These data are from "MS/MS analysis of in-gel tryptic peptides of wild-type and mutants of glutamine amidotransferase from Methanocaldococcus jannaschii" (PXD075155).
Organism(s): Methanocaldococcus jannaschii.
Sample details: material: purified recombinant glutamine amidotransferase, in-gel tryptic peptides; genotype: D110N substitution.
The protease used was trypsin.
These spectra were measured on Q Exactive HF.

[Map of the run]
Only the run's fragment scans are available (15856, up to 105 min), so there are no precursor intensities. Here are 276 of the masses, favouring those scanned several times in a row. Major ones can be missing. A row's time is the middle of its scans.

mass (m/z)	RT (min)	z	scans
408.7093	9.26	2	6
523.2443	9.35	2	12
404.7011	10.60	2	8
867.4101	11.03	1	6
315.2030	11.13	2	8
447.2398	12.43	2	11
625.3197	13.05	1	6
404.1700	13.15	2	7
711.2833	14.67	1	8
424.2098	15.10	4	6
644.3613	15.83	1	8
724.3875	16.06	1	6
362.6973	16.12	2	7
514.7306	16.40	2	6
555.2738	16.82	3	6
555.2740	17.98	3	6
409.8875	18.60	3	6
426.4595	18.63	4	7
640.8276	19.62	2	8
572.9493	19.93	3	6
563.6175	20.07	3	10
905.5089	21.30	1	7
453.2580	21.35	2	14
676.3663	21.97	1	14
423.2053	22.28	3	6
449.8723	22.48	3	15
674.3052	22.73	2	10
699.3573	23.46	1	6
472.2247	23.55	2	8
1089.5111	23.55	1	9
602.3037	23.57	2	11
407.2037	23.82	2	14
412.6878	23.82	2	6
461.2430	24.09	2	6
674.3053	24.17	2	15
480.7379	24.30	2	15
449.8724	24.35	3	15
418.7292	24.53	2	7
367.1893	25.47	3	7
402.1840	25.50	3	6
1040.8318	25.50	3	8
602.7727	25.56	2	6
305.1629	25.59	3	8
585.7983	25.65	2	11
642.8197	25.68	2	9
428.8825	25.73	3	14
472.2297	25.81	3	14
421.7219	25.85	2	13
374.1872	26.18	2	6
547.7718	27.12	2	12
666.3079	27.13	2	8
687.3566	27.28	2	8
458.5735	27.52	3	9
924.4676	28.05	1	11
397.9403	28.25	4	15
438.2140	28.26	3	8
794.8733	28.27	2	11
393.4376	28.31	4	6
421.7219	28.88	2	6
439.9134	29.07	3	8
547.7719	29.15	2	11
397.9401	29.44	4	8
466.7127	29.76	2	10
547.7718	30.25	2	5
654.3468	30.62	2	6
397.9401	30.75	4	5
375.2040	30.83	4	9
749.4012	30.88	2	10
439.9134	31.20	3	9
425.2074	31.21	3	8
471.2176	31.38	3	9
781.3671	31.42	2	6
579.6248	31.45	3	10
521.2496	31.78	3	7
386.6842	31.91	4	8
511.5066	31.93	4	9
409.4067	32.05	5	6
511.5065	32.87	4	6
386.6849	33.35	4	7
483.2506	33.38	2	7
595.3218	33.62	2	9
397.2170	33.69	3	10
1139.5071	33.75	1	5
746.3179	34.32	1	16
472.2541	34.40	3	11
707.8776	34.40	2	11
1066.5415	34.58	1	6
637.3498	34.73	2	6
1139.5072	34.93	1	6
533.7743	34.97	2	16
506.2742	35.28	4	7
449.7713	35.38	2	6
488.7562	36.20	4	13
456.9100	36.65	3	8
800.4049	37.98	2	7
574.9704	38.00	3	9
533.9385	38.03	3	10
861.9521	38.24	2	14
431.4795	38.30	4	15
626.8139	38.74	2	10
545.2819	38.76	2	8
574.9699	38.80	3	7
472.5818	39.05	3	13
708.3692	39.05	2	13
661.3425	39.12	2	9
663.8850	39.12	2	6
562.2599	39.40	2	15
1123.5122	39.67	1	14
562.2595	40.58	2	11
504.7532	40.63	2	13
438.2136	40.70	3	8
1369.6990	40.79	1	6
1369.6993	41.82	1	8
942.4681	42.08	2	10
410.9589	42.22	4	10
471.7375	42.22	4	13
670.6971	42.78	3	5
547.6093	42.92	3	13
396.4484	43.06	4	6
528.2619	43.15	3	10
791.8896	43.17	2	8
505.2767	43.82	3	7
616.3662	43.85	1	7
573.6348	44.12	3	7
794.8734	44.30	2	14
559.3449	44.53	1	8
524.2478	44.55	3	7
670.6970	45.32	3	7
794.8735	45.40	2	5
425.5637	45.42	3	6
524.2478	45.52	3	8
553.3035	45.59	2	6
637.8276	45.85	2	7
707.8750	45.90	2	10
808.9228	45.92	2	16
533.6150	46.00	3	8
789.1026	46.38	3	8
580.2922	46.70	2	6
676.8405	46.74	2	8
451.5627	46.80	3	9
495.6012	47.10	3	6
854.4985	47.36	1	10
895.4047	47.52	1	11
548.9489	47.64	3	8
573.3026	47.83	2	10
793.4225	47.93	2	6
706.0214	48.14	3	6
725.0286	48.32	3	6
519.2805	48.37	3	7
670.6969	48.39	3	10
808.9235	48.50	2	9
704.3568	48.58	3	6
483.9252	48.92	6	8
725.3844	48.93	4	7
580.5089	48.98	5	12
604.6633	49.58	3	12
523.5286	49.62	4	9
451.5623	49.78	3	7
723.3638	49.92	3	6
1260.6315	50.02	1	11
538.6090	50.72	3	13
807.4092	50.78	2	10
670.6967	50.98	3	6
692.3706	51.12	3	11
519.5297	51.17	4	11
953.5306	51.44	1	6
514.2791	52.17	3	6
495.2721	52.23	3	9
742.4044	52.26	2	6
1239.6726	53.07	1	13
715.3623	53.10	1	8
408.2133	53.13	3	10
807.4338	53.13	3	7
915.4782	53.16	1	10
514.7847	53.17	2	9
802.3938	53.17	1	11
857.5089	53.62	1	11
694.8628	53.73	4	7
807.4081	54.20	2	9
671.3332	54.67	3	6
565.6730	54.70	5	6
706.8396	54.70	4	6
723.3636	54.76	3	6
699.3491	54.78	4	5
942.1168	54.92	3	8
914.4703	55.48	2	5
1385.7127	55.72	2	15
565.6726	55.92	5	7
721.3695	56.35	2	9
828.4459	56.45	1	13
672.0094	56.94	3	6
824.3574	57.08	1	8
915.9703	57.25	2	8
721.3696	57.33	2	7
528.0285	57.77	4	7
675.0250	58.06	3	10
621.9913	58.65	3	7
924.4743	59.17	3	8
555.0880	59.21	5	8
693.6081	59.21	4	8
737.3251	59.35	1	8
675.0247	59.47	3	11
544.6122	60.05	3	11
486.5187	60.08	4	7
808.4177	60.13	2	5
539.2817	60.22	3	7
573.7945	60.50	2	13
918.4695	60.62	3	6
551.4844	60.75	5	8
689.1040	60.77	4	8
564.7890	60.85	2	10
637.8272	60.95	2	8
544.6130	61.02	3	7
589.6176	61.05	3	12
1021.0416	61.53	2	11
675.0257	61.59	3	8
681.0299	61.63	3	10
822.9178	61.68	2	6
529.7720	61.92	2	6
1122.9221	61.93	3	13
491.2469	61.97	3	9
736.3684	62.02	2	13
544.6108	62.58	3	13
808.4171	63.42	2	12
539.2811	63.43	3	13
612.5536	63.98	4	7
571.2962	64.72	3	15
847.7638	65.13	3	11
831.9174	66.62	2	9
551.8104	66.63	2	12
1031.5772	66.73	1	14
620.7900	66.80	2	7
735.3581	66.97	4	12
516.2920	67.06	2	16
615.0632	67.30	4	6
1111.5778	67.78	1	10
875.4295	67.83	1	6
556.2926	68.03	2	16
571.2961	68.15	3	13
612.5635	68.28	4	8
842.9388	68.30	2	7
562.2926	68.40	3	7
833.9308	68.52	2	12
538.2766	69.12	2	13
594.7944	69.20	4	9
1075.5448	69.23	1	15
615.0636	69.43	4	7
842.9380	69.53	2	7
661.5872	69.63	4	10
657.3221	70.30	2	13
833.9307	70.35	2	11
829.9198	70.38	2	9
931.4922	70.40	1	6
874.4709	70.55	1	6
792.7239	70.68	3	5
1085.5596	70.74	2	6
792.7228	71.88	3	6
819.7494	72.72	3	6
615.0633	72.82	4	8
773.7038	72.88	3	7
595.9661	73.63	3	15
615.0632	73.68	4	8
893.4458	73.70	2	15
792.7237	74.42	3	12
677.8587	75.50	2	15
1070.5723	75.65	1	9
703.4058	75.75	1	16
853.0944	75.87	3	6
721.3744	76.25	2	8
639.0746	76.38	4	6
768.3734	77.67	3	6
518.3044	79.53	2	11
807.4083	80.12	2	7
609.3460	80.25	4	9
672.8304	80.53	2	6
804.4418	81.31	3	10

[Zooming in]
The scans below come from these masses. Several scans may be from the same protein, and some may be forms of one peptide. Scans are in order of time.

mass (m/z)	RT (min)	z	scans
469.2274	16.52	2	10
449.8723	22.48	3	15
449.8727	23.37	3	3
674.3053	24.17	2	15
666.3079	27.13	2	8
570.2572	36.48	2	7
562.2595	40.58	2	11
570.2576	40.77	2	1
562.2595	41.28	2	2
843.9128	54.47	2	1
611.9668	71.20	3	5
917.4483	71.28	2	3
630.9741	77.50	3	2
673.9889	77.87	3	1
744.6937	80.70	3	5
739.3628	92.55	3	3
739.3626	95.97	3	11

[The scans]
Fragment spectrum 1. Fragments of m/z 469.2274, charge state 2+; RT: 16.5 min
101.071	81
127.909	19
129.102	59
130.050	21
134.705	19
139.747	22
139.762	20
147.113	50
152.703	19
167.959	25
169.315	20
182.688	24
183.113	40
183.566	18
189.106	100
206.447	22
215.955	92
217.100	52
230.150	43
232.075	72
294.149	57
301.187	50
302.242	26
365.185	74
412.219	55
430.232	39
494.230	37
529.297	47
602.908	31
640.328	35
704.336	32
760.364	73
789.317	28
Ranked matches: {"ICQVEAM[+15.9949]K": 0.99}
Source protein: GMP synthase [glutamine-hydrolyzing] subunit A (guaAA, Q58970)
Labelled peaks: immonium Q (101.071) | y1-H2O (129.102) | y1 (147.113) | a2 (189.106) | b2 (217.100) | y2-CH4SO (230.150) | y2 (294.149) | y3-CH4SO (301.187) | y3 (365.185) | y4-CH4SO (430.232) | y4 (494.230) | y5-CH4SO (529.297) | y6-NH3 (704.336) | y7-CH4SO (760.364)

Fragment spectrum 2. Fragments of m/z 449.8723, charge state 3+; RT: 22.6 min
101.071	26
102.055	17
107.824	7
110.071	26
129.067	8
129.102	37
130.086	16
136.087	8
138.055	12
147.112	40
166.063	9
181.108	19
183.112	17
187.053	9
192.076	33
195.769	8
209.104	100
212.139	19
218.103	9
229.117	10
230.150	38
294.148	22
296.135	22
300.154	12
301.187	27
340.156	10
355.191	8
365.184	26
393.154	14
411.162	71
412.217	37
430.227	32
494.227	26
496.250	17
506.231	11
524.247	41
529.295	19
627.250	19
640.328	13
Relative to scan 1, the neutral mass is about 410.15 Da heavier. The peaks in common include scan 1's y1, y2, y3 and y4. Moved by the same mass: scan 1's b2 to 627.250 (b6 here).
Ranked matches: {"AHSDICQVEAM[+15.9949]K": 0.99}
Source protein: GMP synthase [glutamine-hydrolyzing] subunit A (guaAA, Q58970)
Labelled peaks: immonium Q (101.071) | immonium E (102.055) | immonium H (110.071) | y1-H2O (129.102) | y1-NH3 (130.086) | y1 (147.112) | a2 (181.108) | b2 (209.104) | internal DI (229.117) | y2-CH4SO (230.150) | y2 (294.148) | b3 (296.135) | internal VEA (300.154) | y3-CH4SO (301.187) | y3 (365.184) | b4-H2O (393.154) | b4 (411.162) | y4-CH4SO (430.227) | y4 (494.227) | a5 (496.250) | b5-H2O (506.231) | b5 (524.247) | y5-CH4SO (529.295) | b6 (627.250)

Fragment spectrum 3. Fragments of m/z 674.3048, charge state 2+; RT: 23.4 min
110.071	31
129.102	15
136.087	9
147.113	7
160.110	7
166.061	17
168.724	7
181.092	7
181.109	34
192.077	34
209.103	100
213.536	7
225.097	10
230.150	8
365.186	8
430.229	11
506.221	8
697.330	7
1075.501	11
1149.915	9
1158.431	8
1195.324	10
Same neutral mass as scan 2, at another charge. Recurring here: that scan's b2, y1 and y3.
Ranked matches: {"AHSDICQVEAM[+15.9949]K": 0.75}
Source protein: GMP synthase [glutamine-hydrolyzing] subunit A (guaAA, Q58970), if the peptide is right
Labelled peaks: immonium H (110.071) | y1-H2O (129.102) | y1 (147.113) | a2 (181.109) | b2 (209.103) | internal HS (225.097) | y2-CH4SO (230.150) | y3 (365.186) | y4-CH4SO (430.229) | y10-CH4SO (1075.501)

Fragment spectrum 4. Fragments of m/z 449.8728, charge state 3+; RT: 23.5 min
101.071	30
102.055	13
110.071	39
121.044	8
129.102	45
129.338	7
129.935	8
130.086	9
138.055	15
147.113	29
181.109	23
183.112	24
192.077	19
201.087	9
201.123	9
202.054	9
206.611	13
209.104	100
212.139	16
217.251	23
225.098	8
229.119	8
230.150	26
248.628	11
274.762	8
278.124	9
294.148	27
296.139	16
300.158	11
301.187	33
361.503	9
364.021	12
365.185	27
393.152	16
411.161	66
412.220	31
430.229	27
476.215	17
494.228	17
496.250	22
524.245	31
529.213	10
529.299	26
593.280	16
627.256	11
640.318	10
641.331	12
Same precursor as scan 2. Recurring here: scan 2's b3, b4, b5, b6, y1, y2, y3 and y4.
Ranked matches: {"AHSDICQVEAM[+15.9949]K": 0.99}
Source protein: GMP synthase [glutamine-hydrolyzing] subunit A (guaAA, Q58970)
Labelled peaks: immonium Q (101.071) | immonium E (102.055) | immonium H (110.071) | y1-H2O (129.102) | y1-NH3 (130.086) | y1 (147.113) | a2 (181.109) | internal EA (201.087) | internal DI-CO (201.123) | b2 (209.104) | internal HS (225.098) | internal DI (229.119) | y2-CH4SO (230.150) | b3-H2O (278.124) | y2 (294.148) | b3 (296.139) | y3-CH4SO (301.187) | y3 (365.185) | b4-H2O (393.152) | b4 (411.161) | y4-CH4SO (430.229) | y4-H2O (476.215) | y4 (494.228) | a5 (496.250) | b5 (524.245) | y5-CH4SO (529.299) | b6 (627.256)

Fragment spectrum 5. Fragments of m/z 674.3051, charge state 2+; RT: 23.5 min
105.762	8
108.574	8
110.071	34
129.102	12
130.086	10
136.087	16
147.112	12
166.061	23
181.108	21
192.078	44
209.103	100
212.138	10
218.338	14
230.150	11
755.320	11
Ranked matches: {"AHSDICQVEAM[+15.9949]K": 0.85}
Source protein: GMP synthase [glutamine-hydrolyzing] subunit A (guaAA, Q58970)
Labelled peaks: immonium H (110.071) | y1-H2O (129.102) | y1-NH3 (130.086) | y1 (147.112) | a2 (181.108) | b2 (209.103) | y2-CH4SO (230.150) | b7 (755.320)

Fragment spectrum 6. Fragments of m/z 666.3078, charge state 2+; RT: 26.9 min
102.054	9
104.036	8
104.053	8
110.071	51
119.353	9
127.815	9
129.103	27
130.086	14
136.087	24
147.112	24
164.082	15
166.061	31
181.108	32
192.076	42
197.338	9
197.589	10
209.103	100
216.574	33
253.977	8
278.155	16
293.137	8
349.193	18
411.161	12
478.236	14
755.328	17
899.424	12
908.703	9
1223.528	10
Compared with scan 2, this peptide measures about 15.99 Da lighter. The peaks in common include scan 2's b2, b4 and y1. Moved by the same mass: scan 2's y2 to 278.155, y3 to 349.193, y4 to 478.236.
Ranked matches: {"AHSDICQVEAMK": 0.99}
Source protein: GMP synthase [glutamine-hydrolyzing] subunit A (guaAA, Q58970)
Labelled peaks: immonium E (102.054) | immonium M (104.053) | immonium H (110.071) | y1-H2O (129.103) | y1-NH3 (130.086) | y1 (147.112) | a2 (181.108) | b2 (209.103) | y2 (278.155) | y3 (349.193) | b4 (411.161) | y4 (478.236) | b7 (755.328)

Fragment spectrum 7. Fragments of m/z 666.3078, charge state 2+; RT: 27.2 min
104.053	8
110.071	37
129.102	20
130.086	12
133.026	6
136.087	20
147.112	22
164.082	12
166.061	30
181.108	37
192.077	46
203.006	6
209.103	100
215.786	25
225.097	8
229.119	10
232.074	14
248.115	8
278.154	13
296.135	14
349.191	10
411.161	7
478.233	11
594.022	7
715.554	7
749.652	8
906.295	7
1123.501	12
The same precursor as scan 6 and at about the same time. Shared peaks include that scan's b2, b4, y1, y2, y3 and y4.
Ranked matches: {"AHSDICQVEAMK": 0.99}
Source protein: GMP synthase [glutamine-hydrolyzing] subunit A (guaAA, Q58970)
Labelled peaks: immonium M (104.053) | immonium H (110.071) | y1-H2O (129.102) | y1-NH3 (130.086) | y1 (147.112) | a2 (181.108) | b2 (209.103) | internal HS (225.097) | internal DI (229.119) | internal CQ (232.074) | y2 (278.154) | b3 (296.135) | y3 (349.191) | b4 (411.161) | y4 (478.233) | y10 (1123.501)

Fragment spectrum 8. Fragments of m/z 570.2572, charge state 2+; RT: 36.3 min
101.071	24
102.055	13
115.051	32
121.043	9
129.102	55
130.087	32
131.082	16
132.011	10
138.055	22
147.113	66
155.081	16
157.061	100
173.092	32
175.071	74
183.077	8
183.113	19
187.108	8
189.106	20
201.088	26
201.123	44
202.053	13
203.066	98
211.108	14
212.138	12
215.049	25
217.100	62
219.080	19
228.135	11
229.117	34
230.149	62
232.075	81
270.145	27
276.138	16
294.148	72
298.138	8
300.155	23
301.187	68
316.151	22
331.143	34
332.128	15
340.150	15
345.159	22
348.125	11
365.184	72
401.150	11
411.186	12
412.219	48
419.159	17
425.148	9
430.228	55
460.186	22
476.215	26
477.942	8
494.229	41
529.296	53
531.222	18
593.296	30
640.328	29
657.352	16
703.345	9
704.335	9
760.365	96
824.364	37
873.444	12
Relative to scan 1, the neutral mass is about 202.06 Da heavier. The peaks in common include scan 1's y1, y2, y3 and y4. Moved by the same mass: that scan's b2 to 419.159 (b4 here).
Ranked matches: {"SDICQVEAM[+15.9949]K": 0.99}
Source protein: GMP synthase [glutamine-hydrolyzing] subunit A (guaAA, Q58970)
Labelled peaks: immonium Q (101.071) | immonium E (102.055) | y1-H2O (129.102) | y1-NH3 (130.087) | y1 (147.113) | a2 (175.071) | b2 (203.066) | y2-CH4SO (230.149) | y2-H2O (276.138) | y2 (294.148) | b3-H2O (298.138) | internal VEA (300.155) | y3-CH4SO (301.187) | b3 (316.151) | internal CQV (331.143) | internal DIC (332.128) | internal ICQ (345.159) | internal EAM[+15.9949] (348.125) | y3 (365.184) | b4-H2O (401.150) | b4 (419.159) | y4-CH4SO (430.228) | internal DICQ (460.186) | y4-H2O (476.215) | y4 (494.229) | y5-CH4SO (529.296) | y5 (593.296) | y6-CH4SO (657.352) | y6-H2O (703.345) | y6-NH3 (704.335) | y7-CH4SO (760.365) | y7 (824.364) | y8-CH4SO (873.444)

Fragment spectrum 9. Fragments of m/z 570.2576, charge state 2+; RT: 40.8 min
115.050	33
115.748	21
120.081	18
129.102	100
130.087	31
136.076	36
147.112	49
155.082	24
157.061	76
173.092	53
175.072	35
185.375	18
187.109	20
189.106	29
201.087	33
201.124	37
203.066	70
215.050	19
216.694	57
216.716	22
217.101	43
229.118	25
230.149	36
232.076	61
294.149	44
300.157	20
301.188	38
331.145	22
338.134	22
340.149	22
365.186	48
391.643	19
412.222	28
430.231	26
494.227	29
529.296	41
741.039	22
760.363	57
Same precursor as scan 8, but 4 min later. The peaks in common include that scan's b2, y1, y2, y3 and y4.
Ranked matches: {"SDICQVEAM[+15.9949]K": 0.99}
Source protein: GMP synthase [glutamine-hydrolyzing] subunit A (guaAA, Q58970)
Labelled peaks: y1-H2O (129.102) | y1-NH3 (130.087) | y1 (147.112) | a2 (175.072) | b2 (203.066) | y2-CH4SO (230.149) | y2 (294.149) | internal VEA (300.157) | y3-CH4SO (301.188) | internal CQV (331.145) | y3 (365.186) | y4-CH4SO (430.231) | y4 (494.227) | y5-CH4SO (529.296) | y7-CH4SO (760.363)

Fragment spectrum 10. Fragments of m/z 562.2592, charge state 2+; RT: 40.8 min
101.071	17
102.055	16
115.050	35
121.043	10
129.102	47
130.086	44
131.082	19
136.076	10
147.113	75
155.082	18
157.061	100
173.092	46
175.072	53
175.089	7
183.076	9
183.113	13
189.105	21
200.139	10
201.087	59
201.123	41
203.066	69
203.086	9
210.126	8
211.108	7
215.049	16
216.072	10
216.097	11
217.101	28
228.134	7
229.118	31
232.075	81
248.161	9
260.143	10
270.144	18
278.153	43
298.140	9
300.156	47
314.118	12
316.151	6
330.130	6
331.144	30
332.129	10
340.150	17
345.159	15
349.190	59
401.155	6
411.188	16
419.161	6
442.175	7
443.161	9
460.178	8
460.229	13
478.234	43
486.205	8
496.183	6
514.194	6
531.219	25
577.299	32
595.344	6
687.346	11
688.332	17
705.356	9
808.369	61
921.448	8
Relative to scan 8, the neutral mass is about 16.00 Da lighter. Recurring here: that scan's b2, b3, b4 and y1. Moved by the same mass: that scan's y2 to 278.153, y3 to 349.190, y4 to 478.234, y5 to 577.299, y7 to 808.369.
Ranked matches: {"SDICQVEAMK": 0.99}
Source protein: GMP synthase [glutamine-hydrolyzing] subunit A (guaAA, Q58970)
Labelled peaks: immonium Q (101.071) | immonium E (102.055) | y1-H2O (129.102) | y1-NH3 (130.086) | y1 (147.113) | a2 (175.072) | b2 (203.066) | y2-H2O (260.143) | y2 (278.153) | b3-H2O (298.140) | internal VEA (300.156) | b3 (316.151) | internal CQV (331.144) | internal DIC (332.129) | internal ICQ (345.159) | y3 (349.190) | b4-H2O (401.155) | b4 (419.161) | y4-H2O (460.229) | y4 (478.234) | y5 (577.299) | y6-H2O (687.346) | y6-NH3 (688.332) | y6 (705.356) | y7 (808.369) | y8 (921.448)

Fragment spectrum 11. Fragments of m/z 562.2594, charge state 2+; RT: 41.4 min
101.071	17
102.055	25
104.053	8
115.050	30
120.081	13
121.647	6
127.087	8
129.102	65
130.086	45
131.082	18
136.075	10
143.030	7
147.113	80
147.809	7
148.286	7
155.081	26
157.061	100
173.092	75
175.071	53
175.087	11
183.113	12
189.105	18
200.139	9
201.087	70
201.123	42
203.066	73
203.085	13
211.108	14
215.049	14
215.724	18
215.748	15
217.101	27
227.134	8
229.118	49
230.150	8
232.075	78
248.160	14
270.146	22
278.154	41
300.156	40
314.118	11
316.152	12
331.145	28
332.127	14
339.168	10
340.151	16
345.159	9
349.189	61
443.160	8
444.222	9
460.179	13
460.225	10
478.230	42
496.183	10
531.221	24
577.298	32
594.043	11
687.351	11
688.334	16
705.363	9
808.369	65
The same precursor as scan 10. Shared peaks include that scan's b3, y1, y2, y3, y4, y5, y6 and y7.
Ranked matches: {"SDICQVEAMK": 0.99}
Source protein: GMP synthase [glutamine-hydrolyzing] subunit A (guaAA, Q58970)
Labelled peaks: immonium Q (101.071) | immonium E (102.055) | immonium M (104.053) | y1-H2O (129.102) | y1-NH3 (130.086) | y1 (147.113) | a2 (175.071) | b2 (203.066) | y2 (278.154) | internal VEA (300.156) | b3 (316.152) | internal CQV (331.145) | internal DIC (332.127) | internal ICQ (345.159) | y3 (349.189) | y4-H2O (460.225) | y4 (478.230) | y5 (577.298) | y6-H2O (687.351) | y6-NH3 (688.334) | y6 (705.363) | y7 (808.369)

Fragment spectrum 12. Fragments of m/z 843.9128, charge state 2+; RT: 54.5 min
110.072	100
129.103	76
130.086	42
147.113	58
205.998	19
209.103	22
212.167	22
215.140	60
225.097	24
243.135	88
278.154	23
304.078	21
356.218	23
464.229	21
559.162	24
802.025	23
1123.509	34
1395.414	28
Relative to scan 7, this peptide measures about 355.21 Da heavier. Recurring here: that scan's y1, y2 and y10.
Ranked matches: {"EILAHSDICQVEAMK": 0.90}
Source protein: GMP synthase [glutamine-hydrolyzing] subunit A (guaAA, Q58970)
Labelled peaks: immonium H (110.072) | y1-H2O (129.103) | y1-NH3 (130.086) | y1 (147.113) | internal AH (209.103) | a2 (215.140) | internal HS (225.097) | b2 (243.135) | y2 (278.154) | b3 (356.218) | y10 (1123.509)

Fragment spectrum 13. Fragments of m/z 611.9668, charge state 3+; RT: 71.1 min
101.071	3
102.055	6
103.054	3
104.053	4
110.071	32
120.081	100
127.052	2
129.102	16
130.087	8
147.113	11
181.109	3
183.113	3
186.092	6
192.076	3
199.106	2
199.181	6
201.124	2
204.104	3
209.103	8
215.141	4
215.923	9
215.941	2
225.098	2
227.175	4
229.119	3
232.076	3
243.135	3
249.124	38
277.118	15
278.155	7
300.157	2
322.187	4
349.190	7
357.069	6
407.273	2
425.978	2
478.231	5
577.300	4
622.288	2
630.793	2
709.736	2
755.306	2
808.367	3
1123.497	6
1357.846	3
Compared with scan 12, this peptide measures about 147.07 Da heavier. Recurring here: that scan's y1, y2 and y10.
Ranked matches: {"FEILAHSDICQVEAMK": 0.99}
Source protein: GMP synthase [glutamine-hydrolyzing] subunit A (guaAA, Q58970)
Labelled peaks: immonium Q (101.071) | immonium E (102.055) | immonium M (104.053) | immonium H (110.071) | immonium F (120.081) | y1-H2O (129.102) | y1-NH3 (130.087) | y1 (147.113) | internal AH-CO (181.109) | internal IL-CO (199.181) | internal DI-CO (201.124) | internal AH (209.103) | internal EI-CO (215.141) | internal HS (225.098) | internal IL (227.175) | internal DI (229.119) | internal CQ (232.076) | internal EI (243.135) | a2 (249.124) | b2 (277.118) | y2 (278.155) | internal VEA (300.157) | internal LAH (322.187) | y3 (349.190) | y4 (478.231) | y5 (577.300) | y11++ (630.793) | y7 (808.367) | y10 (1123.497)

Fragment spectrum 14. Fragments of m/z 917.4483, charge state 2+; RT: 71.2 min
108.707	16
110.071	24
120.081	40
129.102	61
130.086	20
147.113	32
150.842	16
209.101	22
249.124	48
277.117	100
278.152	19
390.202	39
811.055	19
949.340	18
The same neutral mass as scan 13, at another charge and at about the same time. Shared peaks include scan 13's b2, y1 and y2.
Ranked matches: {"FEILAHSDICQVEAMK": 0.85}
Source protein: GMP synthase [glutamine-hydrolyzing] subunit A (guaAA, Q58970)
Labelled peaks: immonium H (110.071) | immonium F (120.081) | y1-H2O (129.102) | y1-NH3 (130.086) | y1 (147.113) | internal AH (209.101) | a2 (249.124) | b2 (277.117) | y2 (278.152) | b3 (390.202)

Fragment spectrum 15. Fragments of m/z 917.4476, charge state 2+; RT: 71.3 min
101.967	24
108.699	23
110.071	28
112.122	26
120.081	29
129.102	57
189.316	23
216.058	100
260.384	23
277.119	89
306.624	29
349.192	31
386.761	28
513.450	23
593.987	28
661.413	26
Ranked matches: {"FEILAHSDICQVEAMK": 0.60}
Source protein: GMP synthase [glutamine-hydrolyzing] subunit A (guaAA, Q58970), if the peptide is right
Labelled peaks: immonium H (110.071) | immonium F (120.081) | y1-H2O (129.102) | b2 (277.119) | y3 (349.192)

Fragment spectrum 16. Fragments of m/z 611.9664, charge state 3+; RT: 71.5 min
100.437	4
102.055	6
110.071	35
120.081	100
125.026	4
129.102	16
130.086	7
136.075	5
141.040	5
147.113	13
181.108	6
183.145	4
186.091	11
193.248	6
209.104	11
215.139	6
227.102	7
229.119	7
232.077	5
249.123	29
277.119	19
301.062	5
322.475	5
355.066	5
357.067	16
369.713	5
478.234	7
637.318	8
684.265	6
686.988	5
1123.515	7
The same precursor as scan 13 and at about the same time. Recurring here: scan 13's b2, y1, y4 and y10.
Ranked matches: {"FEILAHSDICQVEAMK": 0.85}
Source protein: GMP synthase [glutamine-hydrolyzing] subunit A (guaAA, Q58970)
Labelled peaks: immonium E (102.055) | immonium H (110.071) | immonium F (120.081) | y1-H2O (129.102) | y1-NH3 (130.086) | y1 (147.113) | internal AH-CO (181.108) | internal AH (209.104) | internal DI (229.119) | internal CQ (232.077) | a2 (249.123) | b2 (277.119) | y4 (478.234) | y10 (1123.515)

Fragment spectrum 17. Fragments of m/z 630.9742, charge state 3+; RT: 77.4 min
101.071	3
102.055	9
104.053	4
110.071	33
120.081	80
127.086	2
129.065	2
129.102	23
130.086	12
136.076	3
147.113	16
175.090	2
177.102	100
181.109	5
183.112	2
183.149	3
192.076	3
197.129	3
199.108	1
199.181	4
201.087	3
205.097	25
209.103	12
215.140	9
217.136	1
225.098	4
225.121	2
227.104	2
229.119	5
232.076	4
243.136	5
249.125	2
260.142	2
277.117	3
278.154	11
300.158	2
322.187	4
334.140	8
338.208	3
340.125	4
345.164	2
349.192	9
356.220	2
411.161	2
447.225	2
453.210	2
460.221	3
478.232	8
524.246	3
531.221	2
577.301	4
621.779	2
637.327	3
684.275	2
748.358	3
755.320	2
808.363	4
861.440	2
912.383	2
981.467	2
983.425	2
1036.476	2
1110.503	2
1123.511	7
Compared with scan 14, this peptide measures about 57.02 Da heavier. Shared peaks include scan 14's y1 and y2. Moved by the same mass: scan 14's b2 to 334.140 (b3 here), b3 to 447.225 (b4 here).
Ranked matches: {"GFEILAHSDICQVEAMK": 0.99}
Source protein: GMP synthase [glutamine-hydrolyzing] subunit A (guaAA, Q58970)
Labelled peaks: immonium Q (101.071) | immonium E (102.055) | immonium M (104.053) | immonium H (110.071) | immonium F (120.081) | y1-H2O (129.102) | y1-NH3 (130.086) | y1 (147.113) | a2 (177.102) | internal AH-CO (181.109) | internal EA (201.087) | b2 (205.097) | internal AH (209.103) | internal EI-CO (215.140) | internal HS (225.098) | internal EI-H2O (225.121) | internal DI (229.119) | internal CQ (232.076) | internal EI (243.136) | internal FE-CO (249.125) | y2-H2O (260.142) | internal FE (277.117) | y2 (278.154) | internal VEA (300.158) | internal LAH (322.187) | b3 (334.140) | internal EIL-H2O (338.208) | internal HSD (340.125) | y3 (349.192) | internal EIL (356.220) | internal AHSD (411.161) | b4 (447.225) | internal HSDI (453.210) | y4-H2O (460.221) | y4 (478.232) | y5 (577.301) | y11-H2O++ (621.779) | y7 (808.363) | y9 (1036.476) | y10 (1123.511)

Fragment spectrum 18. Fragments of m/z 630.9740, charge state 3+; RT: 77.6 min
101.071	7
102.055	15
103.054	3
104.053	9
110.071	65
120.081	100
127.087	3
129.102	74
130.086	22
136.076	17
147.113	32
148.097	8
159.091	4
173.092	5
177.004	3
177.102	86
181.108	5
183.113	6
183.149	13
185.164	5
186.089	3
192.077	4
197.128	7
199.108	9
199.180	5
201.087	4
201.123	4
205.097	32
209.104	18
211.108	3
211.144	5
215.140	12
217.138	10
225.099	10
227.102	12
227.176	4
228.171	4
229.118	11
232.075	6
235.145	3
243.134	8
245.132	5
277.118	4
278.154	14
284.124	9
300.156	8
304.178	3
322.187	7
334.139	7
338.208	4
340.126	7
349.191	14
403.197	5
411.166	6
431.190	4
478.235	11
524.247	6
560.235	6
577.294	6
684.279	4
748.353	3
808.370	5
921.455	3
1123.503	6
The same precursor as scan 17 and at about the same time. The peaks in common include that scan's b2, b3, y1, y2, y3, y4, y7 and y10.
Ranked matches: {"GFEILAHSDICQVEAMK": 0.99}
Source protein: GMP synthase [glutamine-hydrolyzing] subunit A (guaAA, Q58970)
Labelled peaks: immonium Q (101.071) | immonium E (102.055) | immonium M (104.053) | immonium H (110.071) | immonium F (120.081) | y1-H2O (129.102) | y1-NH3 (130.086) | y1 (147.113) | internal EA-CO (173.092) | a2 (177.102) | internal AH-CO (181.108) | internal IL-CO (199.180) | internal EA (201.087) | internal DI-CO (201.123) | b2 (205.097) | internal AH (209.104) | internal EI-CO (215.140) | internal HS (225.099) | internal IL (227.176) | internal DI (229.118) | internal CQ (232.075) | internal EI (243.134) | internal FE (277.118) | y2 (278.154) | internal VEA (300.156) | internal LAH (322.187) | b3 (334.139) | internal HSD (340.126) | y3 (349.191) | internal AHSD (411.166) | y4 (478.235) | y7 (808.370) | y8 (921.455) | y10 (1123.503)

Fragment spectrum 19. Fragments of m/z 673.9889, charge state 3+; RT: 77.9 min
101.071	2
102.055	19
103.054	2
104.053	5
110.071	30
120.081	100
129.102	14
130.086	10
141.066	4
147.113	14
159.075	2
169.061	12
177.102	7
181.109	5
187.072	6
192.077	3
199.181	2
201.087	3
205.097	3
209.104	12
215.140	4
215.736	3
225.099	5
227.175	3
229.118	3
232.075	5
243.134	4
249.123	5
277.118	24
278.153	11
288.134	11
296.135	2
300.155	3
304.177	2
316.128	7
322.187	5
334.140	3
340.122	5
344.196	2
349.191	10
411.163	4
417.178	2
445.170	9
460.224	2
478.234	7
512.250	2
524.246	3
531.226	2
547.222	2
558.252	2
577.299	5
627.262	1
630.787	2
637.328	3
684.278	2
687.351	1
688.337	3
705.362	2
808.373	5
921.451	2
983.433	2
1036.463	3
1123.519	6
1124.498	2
Relative to scan 17, the neutral mass is about 129.04 Da heavier. Shared peaks include that scan's y1, y2, y3, y4, y5, y7 and y10. Moved by the same mass: scan 17's b2 to 334.140 (b3 here).
Ranked matches: {"EGFEILAHSDICQVEAMK": 0.99}
Source protein: GMP synthase [glutamine-hydrolyzing] subunit A (guaAA, Q58970)
Labelled peaks: immonium Q (101.071) | a1 (102.055) | immonium M (104.053) | immonium H (110.071) | immonium F (120.081) | y1-H2O (129.102) | y1-NH3 (130.086) | y1 (147.113) | a2 (159.075) | b2-H2O (169.061) | internal GF-CO (177.102) | internal AH-CO (181.109) | b2 (187.072) | internal IL-CO (199.181) | internal EA (201.087) | internal GF (205.097) | internal AH (209.104) | internal EI-CO (215.140) | internal HS (225.099) | internal IL (227.175) | internal DI (229.118) | internal CQ (232.075) | internal EI (243.134) | internal FE-CO (249.123) | internal FE (277.118) | y2 (278.153) | internal AHS (296.135) | internal VEA (300.155) | b3-H2O (316.128) | internal LAH (322.187) | b3 (334.140) | y3 (349.191) | internal AHSD (411.163) | b4-H2O (445.170) | y4-H2O (460.224) | y4 (478.234) | b5-H2O (558.252) | y5 (577.299) | y11++ (630.787) | y6-H2O (687.351) | y6-NH3 (688.337) | y6 (705.362) | y7 (808.373) | y8 (921.451) | y10 (1123.519)

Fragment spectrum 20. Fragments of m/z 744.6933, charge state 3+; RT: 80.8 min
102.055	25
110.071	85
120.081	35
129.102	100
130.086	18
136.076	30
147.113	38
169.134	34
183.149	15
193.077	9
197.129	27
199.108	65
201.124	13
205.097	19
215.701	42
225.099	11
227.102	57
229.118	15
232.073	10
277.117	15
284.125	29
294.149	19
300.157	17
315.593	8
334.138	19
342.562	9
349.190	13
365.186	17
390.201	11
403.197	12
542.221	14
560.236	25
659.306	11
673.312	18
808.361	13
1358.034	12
Compared with scan 4, the neutral mass is about 884.46 Da heavier. Shared peaks include that scan's y1, y2 and y3.
Ranked matches: {"VPEGFEILAHSDICQVEAM[+15.9949]K": 0.75, "VPEGFEILAH[+15.9949]SDICQVEAMK": 0.10}
Source protein: GMP synthase [glutamine-hydrolyzing] subunit A (guaAA, Q58970)
Labelled peaks (top candidate): immonium E (102.055) | immonium H (110.071) | immonium F (120.081) | y1-H2O (129.102) | y1-NH3 (130.086) | y1 (147.113) | a2 (169.134) | b2 (197.129) | internal PEG (284.125) | y2 (294.149) | internal VEA (300.157) | internal EGF (334.138) | y3 (365.186) | internal FEI (390.201) | internal PEGFE (560.236) | b6 (659.306)

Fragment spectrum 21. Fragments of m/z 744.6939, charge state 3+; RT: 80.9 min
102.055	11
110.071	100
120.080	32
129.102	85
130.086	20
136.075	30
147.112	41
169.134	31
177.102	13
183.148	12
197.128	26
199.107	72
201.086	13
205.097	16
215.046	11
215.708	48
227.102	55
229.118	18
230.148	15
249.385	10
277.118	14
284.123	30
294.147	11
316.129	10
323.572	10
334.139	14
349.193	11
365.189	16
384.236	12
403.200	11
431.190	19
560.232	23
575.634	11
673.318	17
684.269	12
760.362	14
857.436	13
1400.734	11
Relative to scan 4, the neutral mass is about 884.46 Da heavier. Shared peaks include scan 4's y1, y2 and y3.
Ranked matches: {"VPEGFEILAHSDICQVEAM[+15.9949]K": 0.60}
Source protein: GMP synthase [glutamine-hydrolyzing] subunit A (guaAA, Q58970), if the peptide is right
Labelled peaks: immonium E (102.055) | immonium H (110.071) | immonium F (120.080) | y1-H2O (129.102) | y1-NH3 (130.086) | y1 (147.112) | a2 (169.134) | b2 (197.128) | y2-CH4SO (230.148) | y2-NH3 (277.118) | internal PEG (284.123) | y2 (294.147) | internal EGF-H2O (316.129) | internal EGF (334.139) | y3 (365.189) | internal PEGF (431.190) | internal PEGFE (560.232) | internal PEGFEI (673.318) | y7-CH4SO (760.362)

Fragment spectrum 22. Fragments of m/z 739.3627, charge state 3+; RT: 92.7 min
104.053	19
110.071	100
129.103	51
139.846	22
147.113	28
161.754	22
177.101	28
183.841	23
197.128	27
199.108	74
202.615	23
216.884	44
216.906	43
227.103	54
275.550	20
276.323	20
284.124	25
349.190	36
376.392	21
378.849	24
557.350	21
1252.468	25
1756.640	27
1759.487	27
Ranked matches: {"VPEGFEILAHSDICQVEAMK": 0.60}
Source protein: GMP synthase [glutamine-hydrolyzing] subunit A (guaAA, Q58970), if the peptide is right
Labelled peaks: immonium M (104.053) | immonium H (110.071) | y1-H2O (129.103) | y1 (147.113) | b2 (197.128) | internal PEG (284.124) | y3 (349.190)

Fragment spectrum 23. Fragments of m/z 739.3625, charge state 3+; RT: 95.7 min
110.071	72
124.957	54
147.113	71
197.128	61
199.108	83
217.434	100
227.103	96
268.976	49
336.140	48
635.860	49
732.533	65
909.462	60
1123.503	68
Ranked matches: {"VPEGFEILAHSDICQVEAMK": 0.60}
Source protein: GMP synthase [glutamine-hydrolyzing] subunit A (guaAA, Q58970), if the peptide is right
Labelled peaks: immonium H (110.071) | y1 (147.113) | b2 (197.128) | y10 (1123.503)

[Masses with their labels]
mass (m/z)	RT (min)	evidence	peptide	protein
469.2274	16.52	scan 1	ICQVEAM[+15.9949]K	guaAA
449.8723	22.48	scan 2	AHSDICQVEAM[+15.9949]K	guaAA
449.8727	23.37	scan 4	AHSDICQVEAM[+15.9949]K	guaAA
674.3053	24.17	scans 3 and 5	AHSDICQVEAM[+15.9949]K	guaAA
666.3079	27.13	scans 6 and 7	AHSDICQVEAMK	guaAA
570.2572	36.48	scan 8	SDICQVEAM[+15.9949]K	guaAA
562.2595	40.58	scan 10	SDICQVEAMK	guaAA
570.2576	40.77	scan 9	SDICQVEAM[+15.9949]K	guaAA
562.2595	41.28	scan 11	SDICQVEAMK	guaAA
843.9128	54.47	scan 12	EILAHSDICQVEAMK	guaAA
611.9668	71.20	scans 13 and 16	FEILAHSDICQVEAMK	guaAA
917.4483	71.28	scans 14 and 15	FEILAHSDICQVEAMK	guaAA
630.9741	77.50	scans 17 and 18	GFEILAHSDICQVEAMK	guaAA
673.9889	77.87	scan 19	EGFEILAHSDICQVEAMK	guaAA
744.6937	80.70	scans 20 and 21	VPEGFEILAHSDICQVEAM[+15.9949]K (site uncertain)	guaAA
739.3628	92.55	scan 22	VPEGFEILAHSDICQVEAMK (uncertain)	guaAA, if the peptide is right
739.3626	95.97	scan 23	VPEGFEILAHSDICQVEAMK (uncertain)	guaAA, if the peptide is right

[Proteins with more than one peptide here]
- Scans 1, 2, 4, 5, 6, 7, 8, 9, 10, 11, 12, 13, 14, 16, 17, 18, 19 and 20: 8 peptides of GMP synthase [glutamine-hydrolyzing] subunit A (guaAA, Q58970). These scans cover residues 132-151 of its 188 residues. Scans 3, 15, 21, 22 and 23 may belong here too.